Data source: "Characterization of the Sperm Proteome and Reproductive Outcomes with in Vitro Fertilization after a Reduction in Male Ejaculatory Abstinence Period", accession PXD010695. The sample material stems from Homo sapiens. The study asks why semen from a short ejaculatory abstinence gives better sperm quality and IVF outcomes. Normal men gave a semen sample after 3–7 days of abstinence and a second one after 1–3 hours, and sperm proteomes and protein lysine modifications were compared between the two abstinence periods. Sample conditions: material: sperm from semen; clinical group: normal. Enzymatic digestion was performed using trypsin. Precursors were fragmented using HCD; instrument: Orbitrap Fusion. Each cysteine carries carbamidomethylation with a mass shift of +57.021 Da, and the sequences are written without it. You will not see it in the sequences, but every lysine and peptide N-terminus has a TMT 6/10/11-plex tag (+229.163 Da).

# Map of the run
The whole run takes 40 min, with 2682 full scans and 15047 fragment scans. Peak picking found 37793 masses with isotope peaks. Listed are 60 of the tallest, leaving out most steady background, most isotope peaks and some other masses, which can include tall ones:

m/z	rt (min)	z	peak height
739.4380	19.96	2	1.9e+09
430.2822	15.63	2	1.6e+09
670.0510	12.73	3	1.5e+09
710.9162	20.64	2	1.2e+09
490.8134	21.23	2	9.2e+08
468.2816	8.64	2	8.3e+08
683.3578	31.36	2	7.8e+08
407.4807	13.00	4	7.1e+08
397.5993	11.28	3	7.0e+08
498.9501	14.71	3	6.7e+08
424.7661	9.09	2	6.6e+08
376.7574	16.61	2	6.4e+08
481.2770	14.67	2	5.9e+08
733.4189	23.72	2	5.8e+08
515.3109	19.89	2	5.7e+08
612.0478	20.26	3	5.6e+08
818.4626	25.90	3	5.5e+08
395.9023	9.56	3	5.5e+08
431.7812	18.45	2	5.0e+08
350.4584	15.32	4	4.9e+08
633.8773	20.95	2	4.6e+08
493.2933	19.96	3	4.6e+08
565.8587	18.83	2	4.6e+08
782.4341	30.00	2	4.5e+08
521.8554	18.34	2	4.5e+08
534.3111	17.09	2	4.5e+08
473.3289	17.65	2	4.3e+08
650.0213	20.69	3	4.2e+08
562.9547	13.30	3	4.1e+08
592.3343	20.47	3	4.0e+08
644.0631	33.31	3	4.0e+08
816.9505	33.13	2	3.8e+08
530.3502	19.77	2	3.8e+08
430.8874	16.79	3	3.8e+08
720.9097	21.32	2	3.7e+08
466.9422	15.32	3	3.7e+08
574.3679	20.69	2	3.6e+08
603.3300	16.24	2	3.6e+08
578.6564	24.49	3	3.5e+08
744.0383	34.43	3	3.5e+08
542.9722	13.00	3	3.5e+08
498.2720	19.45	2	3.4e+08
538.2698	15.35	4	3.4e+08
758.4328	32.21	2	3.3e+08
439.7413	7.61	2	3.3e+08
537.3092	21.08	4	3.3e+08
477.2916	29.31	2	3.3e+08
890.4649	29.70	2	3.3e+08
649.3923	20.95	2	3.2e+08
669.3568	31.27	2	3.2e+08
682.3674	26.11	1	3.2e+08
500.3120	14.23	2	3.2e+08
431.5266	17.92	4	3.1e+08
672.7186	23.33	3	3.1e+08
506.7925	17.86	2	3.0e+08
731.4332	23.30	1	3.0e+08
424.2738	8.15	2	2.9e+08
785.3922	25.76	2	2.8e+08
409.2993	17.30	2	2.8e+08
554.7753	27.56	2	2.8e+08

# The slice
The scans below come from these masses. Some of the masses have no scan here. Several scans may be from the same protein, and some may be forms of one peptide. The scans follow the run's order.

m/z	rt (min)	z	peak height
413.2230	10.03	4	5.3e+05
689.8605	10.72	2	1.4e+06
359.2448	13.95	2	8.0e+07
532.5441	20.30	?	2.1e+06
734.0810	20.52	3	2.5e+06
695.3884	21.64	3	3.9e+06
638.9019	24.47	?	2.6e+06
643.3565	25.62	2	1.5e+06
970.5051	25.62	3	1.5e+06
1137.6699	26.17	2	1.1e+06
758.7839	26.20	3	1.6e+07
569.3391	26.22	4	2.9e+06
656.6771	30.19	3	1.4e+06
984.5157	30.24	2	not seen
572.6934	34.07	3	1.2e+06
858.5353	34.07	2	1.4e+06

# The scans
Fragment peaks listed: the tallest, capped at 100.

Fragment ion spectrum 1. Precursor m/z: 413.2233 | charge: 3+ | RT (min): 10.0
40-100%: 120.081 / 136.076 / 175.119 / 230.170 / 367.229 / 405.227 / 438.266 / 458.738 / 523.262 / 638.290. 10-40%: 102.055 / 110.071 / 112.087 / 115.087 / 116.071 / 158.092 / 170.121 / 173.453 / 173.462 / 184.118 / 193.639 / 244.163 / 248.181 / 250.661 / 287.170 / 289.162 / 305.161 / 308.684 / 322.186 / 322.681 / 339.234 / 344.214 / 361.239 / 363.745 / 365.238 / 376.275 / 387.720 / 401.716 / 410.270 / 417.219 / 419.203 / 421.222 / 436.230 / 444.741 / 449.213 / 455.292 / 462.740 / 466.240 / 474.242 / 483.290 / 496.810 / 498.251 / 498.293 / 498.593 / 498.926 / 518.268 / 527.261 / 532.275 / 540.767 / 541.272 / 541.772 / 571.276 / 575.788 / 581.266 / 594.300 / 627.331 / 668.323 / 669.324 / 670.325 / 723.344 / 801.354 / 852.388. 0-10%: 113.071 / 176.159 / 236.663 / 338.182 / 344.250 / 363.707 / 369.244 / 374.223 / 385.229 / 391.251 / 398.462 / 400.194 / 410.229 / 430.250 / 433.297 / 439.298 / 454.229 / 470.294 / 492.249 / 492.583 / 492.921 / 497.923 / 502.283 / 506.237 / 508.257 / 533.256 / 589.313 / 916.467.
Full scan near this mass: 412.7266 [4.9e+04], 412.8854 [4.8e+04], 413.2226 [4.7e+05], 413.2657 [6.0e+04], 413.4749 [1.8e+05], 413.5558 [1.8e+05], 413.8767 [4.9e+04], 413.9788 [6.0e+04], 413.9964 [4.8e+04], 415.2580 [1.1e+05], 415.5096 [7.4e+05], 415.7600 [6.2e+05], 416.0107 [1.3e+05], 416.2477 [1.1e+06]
Interpretation: TREEGNFR
ID confidence: 0.65
Alternatives: other - 0.35
Peak annotations:
- imm(E), 102.055
- imm(R-NH3), 112.087
- imm(F), 120.081
- y1-NH3, 158.092
- y1, 175.119
- intact tag, 230.170
- b2++, 244.163
- y2-NH3, 305.161
- b3++, 308.684
- y2, 322.186
- b5++, 401.716
- y3-NH3, 419.203
- y3, 436.230
- b6++, 458.738
- b2-NH3, 470.294
- b7-H2O++, 523.262
- b7++, 532.275
- b6, 916.467

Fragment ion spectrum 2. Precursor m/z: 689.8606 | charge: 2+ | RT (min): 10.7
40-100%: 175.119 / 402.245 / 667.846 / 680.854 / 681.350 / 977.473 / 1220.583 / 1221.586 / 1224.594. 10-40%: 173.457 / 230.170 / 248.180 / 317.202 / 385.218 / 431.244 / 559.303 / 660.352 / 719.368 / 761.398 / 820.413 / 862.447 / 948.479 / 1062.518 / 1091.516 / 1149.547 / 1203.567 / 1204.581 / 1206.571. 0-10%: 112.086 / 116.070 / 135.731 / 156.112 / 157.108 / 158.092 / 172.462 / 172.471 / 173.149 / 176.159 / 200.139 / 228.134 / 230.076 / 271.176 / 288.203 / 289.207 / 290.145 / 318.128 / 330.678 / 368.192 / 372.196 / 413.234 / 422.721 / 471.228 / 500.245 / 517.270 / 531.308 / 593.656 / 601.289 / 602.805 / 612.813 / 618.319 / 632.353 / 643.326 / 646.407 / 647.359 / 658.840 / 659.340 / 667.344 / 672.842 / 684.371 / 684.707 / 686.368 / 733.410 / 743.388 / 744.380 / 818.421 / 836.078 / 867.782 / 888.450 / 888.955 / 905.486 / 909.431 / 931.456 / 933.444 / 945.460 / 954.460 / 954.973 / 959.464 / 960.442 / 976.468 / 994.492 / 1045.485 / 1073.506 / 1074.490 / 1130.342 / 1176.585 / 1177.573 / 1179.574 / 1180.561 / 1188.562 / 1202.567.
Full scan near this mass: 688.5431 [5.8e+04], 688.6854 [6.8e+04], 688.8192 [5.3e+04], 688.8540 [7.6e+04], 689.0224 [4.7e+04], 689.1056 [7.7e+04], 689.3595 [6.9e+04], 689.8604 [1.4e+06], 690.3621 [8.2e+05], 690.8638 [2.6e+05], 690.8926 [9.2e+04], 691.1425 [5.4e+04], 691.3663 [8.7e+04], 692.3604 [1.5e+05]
Interpretation: SNQTTTDNLR
ID confidence: 0.99
Alternatives: none
Peak annotations:
- imm(R-NH3), 112.086
- y1-H2O, 157.108
- y1-NH3, 158.092
- y1, 175.119
- internal NL-CO, 200.139
- internal NL, 228.134
- internal DN, 230.076
- intact tag, 230.170
- y2-NH3, 271.176
- y2, 288.203
- a1, 289.207
- b1, 317.202
- internal TTD, 318.128
- y3-NH3, 385.218
- y3, 402.245
- b2-H2O, 413.234
- b2, 431.244
- y4-NH3, 500.245
- y4, 517.270
- a3, 531.308
- b3, 559.303
- y5-NH3, 601.289
- y5, 618.319
- a4, 632.353
- b4-NH3, 643.326
- b4, 660.352
- precursor-H2O++, 680.854
- precursor-NH3++, 681.350
- y6, 719.368
- b5-H2O, 743.388
- b5, 761.398
- y7, 820.413
- b6, 862.447
- y8, 948.479
- b7-H2O, 959.464
- b7-NH3, 960.442
- b7, 977.473
- y9-NH3, 1045.485
- y9, 1062.518
- b8-H2O, 1073.506
- b8-NH3, 1074.490
- b8, 1091.516

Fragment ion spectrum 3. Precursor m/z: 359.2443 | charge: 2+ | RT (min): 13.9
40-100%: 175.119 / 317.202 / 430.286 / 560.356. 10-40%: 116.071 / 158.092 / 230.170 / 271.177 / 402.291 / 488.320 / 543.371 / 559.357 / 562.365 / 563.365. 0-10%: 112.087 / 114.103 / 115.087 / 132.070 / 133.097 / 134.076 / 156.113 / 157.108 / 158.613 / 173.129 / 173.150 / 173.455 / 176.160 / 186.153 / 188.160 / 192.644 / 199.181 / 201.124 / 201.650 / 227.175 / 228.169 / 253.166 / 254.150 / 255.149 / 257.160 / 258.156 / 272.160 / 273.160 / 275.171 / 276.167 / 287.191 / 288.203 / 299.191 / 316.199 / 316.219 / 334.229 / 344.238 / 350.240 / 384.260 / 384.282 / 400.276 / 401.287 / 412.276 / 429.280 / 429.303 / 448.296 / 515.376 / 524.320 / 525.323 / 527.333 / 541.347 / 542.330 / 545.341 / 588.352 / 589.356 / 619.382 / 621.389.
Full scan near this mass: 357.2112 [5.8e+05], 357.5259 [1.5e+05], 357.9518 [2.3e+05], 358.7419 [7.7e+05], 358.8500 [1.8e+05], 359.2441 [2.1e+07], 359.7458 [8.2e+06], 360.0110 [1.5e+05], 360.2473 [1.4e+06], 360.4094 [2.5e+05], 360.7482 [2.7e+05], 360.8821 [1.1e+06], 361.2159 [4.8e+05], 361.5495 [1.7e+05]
Interpretation: unassigned

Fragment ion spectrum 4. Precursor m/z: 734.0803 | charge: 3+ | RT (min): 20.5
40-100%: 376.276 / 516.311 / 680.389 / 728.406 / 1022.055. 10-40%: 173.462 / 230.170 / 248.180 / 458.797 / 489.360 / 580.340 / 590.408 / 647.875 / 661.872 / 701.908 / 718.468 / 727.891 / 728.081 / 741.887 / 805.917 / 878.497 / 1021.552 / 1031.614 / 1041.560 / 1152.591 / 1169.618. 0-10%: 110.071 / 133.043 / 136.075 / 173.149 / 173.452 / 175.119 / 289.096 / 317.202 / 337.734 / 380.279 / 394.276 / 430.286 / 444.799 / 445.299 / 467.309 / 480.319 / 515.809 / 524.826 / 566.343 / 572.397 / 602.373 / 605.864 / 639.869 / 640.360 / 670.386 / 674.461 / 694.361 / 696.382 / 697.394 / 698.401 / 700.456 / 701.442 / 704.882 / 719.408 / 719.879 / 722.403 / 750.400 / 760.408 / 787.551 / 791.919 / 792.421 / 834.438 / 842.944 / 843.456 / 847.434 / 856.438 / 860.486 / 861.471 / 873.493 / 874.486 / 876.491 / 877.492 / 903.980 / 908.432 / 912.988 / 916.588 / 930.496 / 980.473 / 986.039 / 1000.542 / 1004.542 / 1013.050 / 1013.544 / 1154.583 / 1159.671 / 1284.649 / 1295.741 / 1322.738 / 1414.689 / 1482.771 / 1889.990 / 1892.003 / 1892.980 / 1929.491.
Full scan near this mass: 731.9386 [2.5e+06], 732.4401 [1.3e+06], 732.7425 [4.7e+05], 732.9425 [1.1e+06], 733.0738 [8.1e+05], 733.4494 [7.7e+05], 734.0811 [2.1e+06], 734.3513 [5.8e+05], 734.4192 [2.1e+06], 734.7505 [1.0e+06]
Interpretation: SKLEDQYCQTLK
ID confidence: 0.99
Alternatives: none
Peak annotations:
- imm(C(cam)), 133.043
- imm(Y), 136.075
- intact tag, 230.170
- internal CQ, 289.096
- b1, 317.202
- b2++, 337.734
- y1, 376.276
- b3++, 394.276
- b4++, 458.797
- y2, 489.360
- b5++, 516.311
- y3-H2O, 572.397
- b6++, 580.340
- y3, 590.408
- b7++, 661.872
- b2, 674.461
- y4-H2O, 700.456
- y4-NH3, 701.442
- y4, 718.468
- precursor-H2O+++, 728.081
- precursor-NH3+++, 728.406
- b8++, 741.887
- b3, 787.551
- b9++, 805.917
- b10-H2O++, 847.434
- b10++, 856.438
- y5-H2O, 860.486
- y5-NH3, 861.471
- y5, 878.497
- b11-H2O++, 903.980
- b11++, 912.988
- b4, 916.588
- b5, 1031.614
- y6, 1041.560
- y7-NH3, 1152.591
- b6, 1159.671
- y7, 1169.618
- y8, 1284.649
- b7, 1322.738
- b8, 1482.771

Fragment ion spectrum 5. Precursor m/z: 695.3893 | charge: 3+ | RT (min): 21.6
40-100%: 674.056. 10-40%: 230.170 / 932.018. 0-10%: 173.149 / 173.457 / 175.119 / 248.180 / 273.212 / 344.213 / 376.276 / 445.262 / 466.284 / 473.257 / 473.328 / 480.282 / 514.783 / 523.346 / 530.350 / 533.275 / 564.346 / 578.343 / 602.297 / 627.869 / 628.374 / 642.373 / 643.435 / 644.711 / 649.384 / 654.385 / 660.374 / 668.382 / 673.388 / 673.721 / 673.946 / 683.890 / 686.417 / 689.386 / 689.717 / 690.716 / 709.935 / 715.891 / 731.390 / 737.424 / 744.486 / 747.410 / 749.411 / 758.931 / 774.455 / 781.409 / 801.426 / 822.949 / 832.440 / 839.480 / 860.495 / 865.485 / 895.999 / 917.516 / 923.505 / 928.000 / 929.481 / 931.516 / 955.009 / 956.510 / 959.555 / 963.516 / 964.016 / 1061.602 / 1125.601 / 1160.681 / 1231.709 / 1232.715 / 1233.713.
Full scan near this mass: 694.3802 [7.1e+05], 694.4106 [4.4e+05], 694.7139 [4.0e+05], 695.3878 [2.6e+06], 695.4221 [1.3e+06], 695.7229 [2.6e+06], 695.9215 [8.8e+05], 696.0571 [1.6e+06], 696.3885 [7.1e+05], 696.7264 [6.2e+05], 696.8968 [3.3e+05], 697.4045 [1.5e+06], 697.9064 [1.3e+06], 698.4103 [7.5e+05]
Interpretation: NEEKPVQM(ox)MFK
ID confidence: 0.99
Alternatives: none
Peak annotations:
- intact tag, 230.170
- b1, 344.213
- y1, 376.276
- a2, 445.262
- b2, 473.257
- b4++, 480.282
- y6++, 514.783
- y2, 523.346
- b6++, 578.343
- b3, 602.297
- b7++, 642.373
- y3, 654.385
- precursor-CH4SO+++, 674.056
- precursor-H2O+++, 689.386
- precursor-NH3+++, 689.717
- b8++, 715.891
- y4-CH4SO, 737.424
- b9++, 781.409
- y4, 801.426
- y5-CH4SO, 865.485
- y5, 929.481
- b4, 959.555
- y7-CH4SO, 1061.602
- y7, 1125.601

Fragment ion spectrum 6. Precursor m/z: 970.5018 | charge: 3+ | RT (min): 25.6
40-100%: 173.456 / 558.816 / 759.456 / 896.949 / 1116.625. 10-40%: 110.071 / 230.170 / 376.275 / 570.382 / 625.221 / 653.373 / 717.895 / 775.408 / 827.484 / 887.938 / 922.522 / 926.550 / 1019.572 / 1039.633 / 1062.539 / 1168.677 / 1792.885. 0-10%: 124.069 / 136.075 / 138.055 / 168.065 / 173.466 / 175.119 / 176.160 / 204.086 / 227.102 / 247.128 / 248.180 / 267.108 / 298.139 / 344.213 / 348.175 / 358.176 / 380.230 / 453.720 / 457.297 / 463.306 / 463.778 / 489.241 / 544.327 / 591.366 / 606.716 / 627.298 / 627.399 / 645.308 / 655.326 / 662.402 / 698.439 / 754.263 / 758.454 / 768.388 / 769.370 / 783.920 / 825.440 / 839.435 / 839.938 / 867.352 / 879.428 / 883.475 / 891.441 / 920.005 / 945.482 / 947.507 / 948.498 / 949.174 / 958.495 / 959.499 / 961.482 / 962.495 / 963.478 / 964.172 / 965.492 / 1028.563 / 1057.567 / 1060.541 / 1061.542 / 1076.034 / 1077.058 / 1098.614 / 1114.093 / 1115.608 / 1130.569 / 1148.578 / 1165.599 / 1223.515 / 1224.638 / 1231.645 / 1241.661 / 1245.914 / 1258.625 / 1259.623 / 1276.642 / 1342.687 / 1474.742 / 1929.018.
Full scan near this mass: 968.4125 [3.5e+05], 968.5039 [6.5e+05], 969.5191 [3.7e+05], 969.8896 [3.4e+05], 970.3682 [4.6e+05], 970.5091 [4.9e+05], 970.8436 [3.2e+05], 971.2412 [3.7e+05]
Interpretation: NILGAEVIEHEDQDPPYPAQSK at M+1
ID confidence: 0.90
Alternatives: none
Peak annotations:
- imm(H), 110.071
- imm(Y), 136.075
- intact tag, 230.170
- internal EH, 267.108
- b1, 344.213
- internal PPY, 358.176
- y1, 376.275
- y5++, 380.230
- b2, 457.297
- y2, 463.306
- y8++, 558.816
- b3, 570.382
- y3, 591.366
- b4, 627.399
- b10++, 653.373
- y4, 662.402
- b5, 698.439
- b11++, 717.895
- y5, 759.456
- b12++, 775.408
- b6, 827.484
- b13++, 839.435
- b13++ M+1, 839.938
- b14-H2O++, 887.938
- b14++, 896.949
- y6, 922.522
- b7, 926.550
- b15++, 945.482
- precursor-H2O+++, 964.172
- y7, 1019.572
- b8, 1039.633
- y8-H2O, 1098.614
- y8, 1116.625
- b9, 1168.677
- y9, 1231.645
- y10-NH3, 1342.687
- y11, 1474.742
- b14, 1792.885

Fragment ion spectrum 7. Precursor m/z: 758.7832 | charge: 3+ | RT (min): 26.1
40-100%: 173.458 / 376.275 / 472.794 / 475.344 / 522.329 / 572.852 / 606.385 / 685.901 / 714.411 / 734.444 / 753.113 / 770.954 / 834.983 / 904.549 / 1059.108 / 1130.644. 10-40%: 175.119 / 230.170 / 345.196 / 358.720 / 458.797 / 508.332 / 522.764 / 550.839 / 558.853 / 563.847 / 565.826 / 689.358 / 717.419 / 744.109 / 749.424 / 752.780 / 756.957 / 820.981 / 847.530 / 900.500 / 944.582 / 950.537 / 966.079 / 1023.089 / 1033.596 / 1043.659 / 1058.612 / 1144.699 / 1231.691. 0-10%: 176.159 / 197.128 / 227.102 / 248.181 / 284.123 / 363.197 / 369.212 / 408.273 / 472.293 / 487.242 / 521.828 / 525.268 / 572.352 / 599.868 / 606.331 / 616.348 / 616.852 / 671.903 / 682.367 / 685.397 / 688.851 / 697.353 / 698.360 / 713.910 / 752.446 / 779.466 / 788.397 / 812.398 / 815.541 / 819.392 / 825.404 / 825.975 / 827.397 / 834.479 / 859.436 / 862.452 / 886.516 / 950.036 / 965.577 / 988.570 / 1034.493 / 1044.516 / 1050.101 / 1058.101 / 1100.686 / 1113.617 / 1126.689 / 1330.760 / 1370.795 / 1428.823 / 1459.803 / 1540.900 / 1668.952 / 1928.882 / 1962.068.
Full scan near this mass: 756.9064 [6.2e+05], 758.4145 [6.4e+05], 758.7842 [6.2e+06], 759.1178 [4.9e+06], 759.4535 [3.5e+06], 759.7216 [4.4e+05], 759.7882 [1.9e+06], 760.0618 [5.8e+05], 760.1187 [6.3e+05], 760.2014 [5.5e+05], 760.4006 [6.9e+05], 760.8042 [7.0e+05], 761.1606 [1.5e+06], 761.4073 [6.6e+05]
Interpretation: DLKEVTPEGLQMVK
ID confidence: 0.99
Alternatives: none
Peak annotations:
- internal PE, 227.102
- intact tag, 230.170
- internal PEG, 284.123
- b1, 345.196
- y1, 376.275
- b3++, 408.273
- b4++, 472.794
- y2, 475.344
- b5++, 522.329
- internal PEGLQ, 525.268
- b6-H2O++, 563.847
- y8++, 565.826
- b6++, 572.852
- y3, 606.385
- y9++, 616.348
- y9++ M+1, 616.852
- b8++, 685.901
- b9++, 714.411
- y4-NH3, 717.419
- y4, 734.444
- precursor-H2O+++, 752.780
- precursor-NH3+++, 753.113
- b10++, 770.954
- b3, 815.541
- b11-H2O++, 825.975
- b11++, 834.983
- y5, 847.530
- b12++, 900.500
- y6, 904.549
- b4, 944.582
- b13++, 950.036
- b13++ M+1, 950.537
- y13++, 965.577
- y13++ M+1, 966.079
- y7, 1033.596
- b5, 1043.659
- y8-NH3, 1113.617
- b6-H2O, 1126.689
- y8, 1130.644
- b6, 1144.699
- y9, 1231.691
- y10, 1330.760
- b8, 1370.795
- y11, 1459.803
- b10, 1540.900
- b11, 1668.952

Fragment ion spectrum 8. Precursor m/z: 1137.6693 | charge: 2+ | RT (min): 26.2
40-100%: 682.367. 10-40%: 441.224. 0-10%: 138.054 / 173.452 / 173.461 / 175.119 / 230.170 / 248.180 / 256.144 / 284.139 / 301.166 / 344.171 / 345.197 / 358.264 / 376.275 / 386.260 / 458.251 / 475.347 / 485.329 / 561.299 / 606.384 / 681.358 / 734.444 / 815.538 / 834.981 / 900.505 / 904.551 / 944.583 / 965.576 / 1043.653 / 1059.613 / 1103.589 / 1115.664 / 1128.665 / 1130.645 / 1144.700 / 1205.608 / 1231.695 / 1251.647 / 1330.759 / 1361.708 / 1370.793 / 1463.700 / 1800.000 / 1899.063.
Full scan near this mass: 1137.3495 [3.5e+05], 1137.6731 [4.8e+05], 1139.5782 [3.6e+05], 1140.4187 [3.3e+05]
The same neutral mass as scan 7, in a different charge state and at about the same time. The peaks in common include that scan's y2, y3, y4, y6, y8, y9, y10 and y13++.
Interpretation: DLKEVTPEGLQMVK
ID confidence: 0.99
Alternatives: none
Peak annotations:
- intact tag, 230.170
- b1, 345.197
- y1-H2O, 358.264
- y1, 376.275
- y2, 475.347
- y3, 606.384
- y4, 734.444
- b3, 815.538
- b11++, 834.981
- b12++, 900.505
- y6, 904.551
- b4, 944.583
- y13++, 965.576
- b5, 1043.653
- precursor-H2O++, 1128.665
- y8, 1130.645
- b6, 1144.700
- y9, 1231.695
- y10, 1330.759
- b8, 1370.793
- b12, 1800.000
- b13, 1899.063

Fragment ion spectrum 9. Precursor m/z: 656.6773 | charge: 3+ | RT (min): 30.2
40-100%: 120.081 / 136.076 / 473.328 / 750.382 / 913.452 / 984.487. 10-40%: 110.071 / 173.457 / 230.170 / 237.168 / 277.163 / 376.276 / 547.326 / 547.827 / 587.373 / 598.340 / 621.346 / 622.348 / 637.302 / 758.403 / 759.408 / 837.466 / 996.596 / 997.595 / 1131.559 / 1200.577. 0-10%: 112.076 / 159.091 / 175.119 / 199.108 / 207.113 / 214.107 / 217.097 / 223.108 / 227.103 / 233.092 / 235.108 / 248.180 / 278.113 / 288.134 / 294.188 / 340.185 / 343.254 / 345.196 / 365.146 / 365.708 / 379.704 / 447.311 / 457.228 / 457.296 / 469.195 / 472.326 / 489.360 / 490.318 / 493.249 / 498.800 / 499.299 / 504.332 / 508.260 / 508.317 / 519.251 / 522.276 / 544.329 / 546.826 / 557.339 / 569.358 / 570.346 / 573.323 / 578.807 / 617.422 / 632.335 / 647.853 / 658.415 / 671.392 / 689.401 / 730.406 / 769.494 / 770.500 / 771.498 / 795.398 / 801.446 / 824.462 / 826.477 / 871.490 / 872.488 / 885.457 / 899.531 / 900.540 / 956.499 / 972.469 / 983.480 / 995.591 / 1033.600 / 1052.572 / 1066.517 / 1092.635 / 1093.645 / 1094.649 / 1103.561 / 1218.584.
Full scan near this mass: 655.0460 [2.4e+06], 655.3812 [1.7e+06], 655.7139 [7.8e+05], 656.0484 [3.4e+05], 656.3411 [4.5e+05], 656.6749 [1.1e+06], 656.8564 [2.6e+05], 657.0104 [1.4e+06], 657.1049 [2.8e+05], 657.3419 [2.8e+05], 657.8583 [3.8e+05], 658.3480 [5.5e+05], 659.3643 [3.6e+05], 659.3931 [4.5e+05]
Interpretation: YEDLYAFSYNPK
ID confidence: 0.99
Alternatives: none
Peak annotations:
- imm(F), 120.081
- imm(Y), 136.076
- internal YA-CO, 207.113
- intact tag, 230.170
- internal YA, 235.108
- y2++, 237.168
- internal YN, 278.113
- y3++, 294.188
- internal SYN, 365.146
- y1, 376.276
- y2, 473.328
- b2, 522.276
- y3-H2O, 569.358
- y3-NH3, 570.346
- y3, 587.373
- b3, 637.302
- b4, 750.382
- y5, 837.466
- a5, 885.457
- b5, 913.452
- a6, 956.499
- b6, 984.487
- a7, 1103.561
- b7, 1131.559
- b8-H2O, 1200.577
- b8, 1218.584

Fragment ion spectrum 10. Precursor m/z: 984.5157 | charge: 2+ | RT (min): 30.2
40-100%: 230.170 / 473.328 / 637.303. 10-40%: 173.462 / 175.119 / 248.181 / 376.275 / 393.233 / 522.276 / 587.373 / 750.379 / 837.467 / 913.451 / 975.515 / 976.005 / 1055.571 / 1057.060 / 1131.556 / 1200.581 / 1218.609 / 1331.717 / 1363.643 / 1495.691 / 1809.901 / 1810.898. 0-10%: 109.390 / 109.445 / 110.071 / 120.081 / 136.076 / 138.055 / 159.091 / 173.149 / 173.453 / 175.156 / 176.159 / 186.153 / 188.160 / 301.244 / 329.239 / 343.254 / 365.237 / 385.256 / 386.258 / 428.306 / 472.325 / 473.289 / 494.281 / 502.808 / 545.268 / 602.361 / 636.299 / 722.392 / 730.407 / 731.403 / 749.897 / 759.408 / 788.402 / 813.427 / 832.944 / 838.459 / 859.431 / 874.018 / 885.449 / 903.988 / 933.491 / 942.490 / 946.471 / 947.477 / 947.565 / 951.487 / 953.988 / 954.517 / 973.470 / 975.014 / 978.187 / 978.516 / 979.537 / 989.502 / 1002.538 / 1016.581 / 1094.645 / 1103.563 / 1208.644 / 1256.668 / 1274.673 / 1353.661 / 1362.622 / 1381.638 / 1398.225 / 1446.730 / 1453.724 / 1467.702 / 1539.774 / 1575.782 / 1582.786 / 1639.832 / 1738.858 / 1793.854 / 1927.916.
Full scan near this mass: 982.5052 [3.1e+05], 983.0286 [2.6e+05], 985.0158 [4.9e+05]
The same neutral mass as scan 9, at another charge and at about the same time. Recurring here: that scan's b2, b3, b5, b7, y1, y2, y3 and y5.
Interpretation: YEDLYAFSYNPK
ID confidence: 0.99
Alternatives: none
Peak annotations:
- imm(F), 120.081
- imm(Y), 136.076
- intact tag, 230.170
- a1, 365.237
- y1, 376.275
- b1, 393.233
- y2, 473.328
- a2, 494.281
- b2, 522.276
- y3, 587.373
- b3, 637.303
- y11++, 788.402
- y5, 837.467
- a5, 885.449
- b5, 913.451
- precursor-H2O++, 975.515
- precursor-NH3++, 976.005
- y7, 1055.571
- a7, 1103.563
- b7, 1131.556
- b8-H2O, 1200.581
- y9, 1331.717
- a9, 1353.661
- b9-H2O, 1363.643
- b9, 1381.638
- a10, 1467.702
- b10, 1495.691
- y11, 1575.782
Looks chimeric with: AEGSDVANAVLDGADCIMLSGETAK/3 at m/z 984.83, with b7 859.431, b11 1256.668, y11 1453.724, y15 1809.901

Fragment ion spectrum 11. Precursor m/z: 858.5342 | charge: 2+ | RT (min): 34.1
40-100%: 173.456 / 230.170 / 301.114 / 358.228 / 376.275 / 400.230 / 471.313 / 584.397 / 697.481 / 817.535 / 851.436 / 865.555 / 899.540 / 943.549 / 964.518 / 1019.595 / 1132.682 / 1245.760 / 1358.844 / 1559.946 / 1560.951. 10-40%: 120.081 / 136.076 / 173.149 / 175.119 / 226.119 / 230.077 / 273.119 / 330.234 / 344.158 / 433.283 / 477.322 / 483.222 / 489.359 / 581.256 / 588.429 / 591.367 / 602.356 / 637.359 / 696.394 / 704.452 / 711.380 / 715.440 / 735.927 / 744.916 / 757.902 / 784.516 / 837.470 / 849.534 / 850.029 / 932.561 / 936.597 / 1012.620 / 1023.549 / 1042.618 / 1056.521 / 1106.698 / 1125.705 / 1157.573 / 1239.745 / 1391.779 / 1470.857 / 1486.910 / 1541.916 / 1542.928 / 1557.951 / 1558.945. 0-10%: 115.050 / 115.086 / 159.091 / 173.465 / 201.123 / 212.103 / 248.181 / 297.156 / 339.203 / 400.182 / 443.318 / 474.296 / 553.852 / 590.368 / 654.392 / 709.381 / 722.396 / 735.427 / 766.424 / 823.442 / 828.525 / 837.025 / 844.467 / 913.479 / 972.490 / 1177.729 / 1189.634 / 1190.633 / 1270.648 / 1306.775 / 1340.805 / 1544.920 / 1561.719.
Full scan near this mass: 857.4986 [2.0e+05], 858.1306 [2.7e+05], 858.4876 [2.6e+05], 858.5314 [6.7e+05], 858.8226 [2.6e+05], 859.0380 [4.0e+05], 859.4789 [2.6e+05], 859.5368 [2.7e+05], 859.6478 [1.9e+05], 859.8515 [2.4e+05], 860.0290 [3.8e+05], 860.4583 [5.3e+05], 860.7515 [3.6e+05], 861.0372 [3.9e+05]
Interpretation: QLLLSDILNTK
ID confidence: 0.99
Alternatives: none
Peak annotations:
- intact tag, 230.170
- a1, 330.234
- b1, 358.228
- y1, 376.275
- a2, 443.318
- b2, 471.313
- y2, 477.322
- b3, 584.397
- y3, 591.367
- b4, 697.481
- y4, 704.452
- b5, 784.516
- y5, 817.535
- precursor-H2O++, 849.534
- precursor-NH3++, 850.029
- b6, 899.540
- y6, 932.561
- b7, 1012.620
- y7, 1019.595
- b8, 1125.705
- y8, 1132.682
- b9, 1239.745
- y9, 1245.760
- b10, 1340.805
- y10, 1358.844

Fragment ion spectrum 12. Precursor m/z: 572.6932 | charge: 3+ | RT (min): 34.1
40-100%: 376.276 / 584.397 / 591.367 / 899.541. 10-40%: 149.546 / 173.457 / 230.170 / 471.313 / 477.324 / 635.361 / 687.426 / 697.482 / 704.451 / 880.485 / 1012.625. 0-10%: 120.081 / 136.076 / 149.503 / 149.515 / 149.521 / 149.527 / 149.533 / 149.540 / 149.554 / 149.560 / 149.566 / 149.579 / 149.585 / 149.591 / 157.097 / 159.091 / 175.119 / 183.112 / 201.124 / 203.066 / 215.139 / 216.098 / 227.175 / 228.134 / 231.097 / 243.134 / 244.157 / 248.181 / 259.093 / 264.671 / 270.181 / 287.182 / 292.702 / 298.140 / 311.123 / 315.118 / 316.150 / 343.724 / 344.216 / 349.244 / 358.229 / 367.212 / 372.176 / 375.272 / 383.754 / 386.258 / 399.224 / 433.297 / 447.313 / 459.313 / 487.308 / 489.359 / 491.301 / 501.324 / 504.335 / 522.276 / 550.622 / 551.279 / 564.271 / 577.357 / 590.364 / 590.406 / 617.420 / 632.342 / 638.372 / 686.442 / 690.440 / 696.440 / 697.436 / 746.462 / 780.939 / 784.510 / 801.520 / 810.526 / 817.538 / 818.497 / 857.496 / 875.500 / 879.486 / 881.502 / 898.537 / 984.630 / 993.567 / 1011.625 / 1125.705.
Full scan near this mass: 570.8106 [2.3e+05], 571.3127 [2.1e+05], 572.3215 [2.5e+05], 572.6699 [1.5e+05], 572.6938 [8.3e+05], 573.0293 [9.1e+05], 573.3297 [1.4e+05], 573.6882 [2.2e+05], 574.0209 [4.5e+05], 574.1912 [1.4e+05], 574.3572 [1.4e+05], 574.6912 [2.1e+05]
The same neutral mass as scan 11, in a different charge state and at about the same time. The peaks in common include that scan's b6, b7, b8, y1, y2, y3, y4 and y5.
Interpretation: QLLLSDILNTK
ID confidence: 0.99
Alternatives: none
Peak annotations:
- internal LS-H2O, 183.112
- internal LS, 201.124
- internal SD, 203.066
- internal NT, 216.098
- internal LL, 227.175
- internal LN, 228.134
- intact tag, 230.170
- y3-H2O++, 287.182
- internal LSD-H2O, 298.140
- internal LSD, 316.150
- y4-H2O++, 343.724
- y4-NH3++, 344.216
- b1, 358.229
- y1, 376.276
- y2-H2O, 459.313
- b2, 471.313
- y2, 477.324
- b3, 584.397
- y3, 591.367
- y4-H2O, 686.442
- y4-NH3, 687.426
- b4, 697.482
- y4, 704.451
- b5, 784.510
- y5, 817.538
- b6, 899.541
- a7, 984.630
- b7, 1012.625
- b8, 1125.705

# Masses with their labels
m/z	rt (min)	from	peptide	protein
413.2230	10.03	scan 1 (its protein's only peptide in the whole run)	TREEGNFR (uncertain)	ANKRD12, if the peptide is right (rests on one peptide)
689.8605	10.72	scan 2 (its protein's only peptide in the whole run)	SNQTTTDNLR	CNOT10 (rests on one peptide)
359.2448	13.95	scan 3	unassigned	-
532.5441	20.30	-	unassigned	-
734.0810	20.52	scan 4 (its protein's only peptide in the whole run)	SKLEDQYCQTLK	C2CD6 (rests on one peptide)
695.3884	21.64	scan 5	NEEKPVQM(ox)MFK	SERPINB6
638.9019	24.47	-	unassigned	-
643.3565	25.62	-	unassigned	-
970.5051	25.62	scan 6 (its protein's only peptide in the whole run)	NILGAEVIEHEDQDPPYPAQSK at M+1	C2CD6 (rests on one peptide)
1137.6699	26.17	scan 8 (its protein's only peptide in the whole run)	DLKEVTPEGLQMVK	PAICS (rests on one peptide)
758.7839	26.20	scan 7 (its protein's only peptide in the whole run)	DLKEVTPEGLQMVK	PAICS (rests on one peptide)
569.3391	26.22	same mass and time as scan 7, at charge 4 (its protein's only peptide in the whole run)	DLKEVTPEGLQMVK	PAICS (rests on one peptide)
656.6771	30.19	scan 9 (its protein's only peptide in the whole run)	YEDLYAFSYNPK	MTMR6 (rests on one peptide)
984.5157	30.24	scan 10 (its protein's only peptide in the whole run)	YEDLYAFSYNPK	MTMR6 (rests on one peptide)
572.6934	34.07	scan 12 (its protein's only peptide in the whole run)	QLLLSDILNTK	CCDC168 (rests on one peptide)
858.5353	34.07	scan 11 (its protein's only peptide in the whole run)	QLLLSDILNTK	CCDC168 (rests on one peptide)

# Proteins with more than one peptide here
- Scans 4 and 6: 2 peptides of Cation channel sperm-associated targeting subunit tau (C2CD6, Q53TS8). These scans cover residues 561-582 and 1590-1601 of its 1820 residues.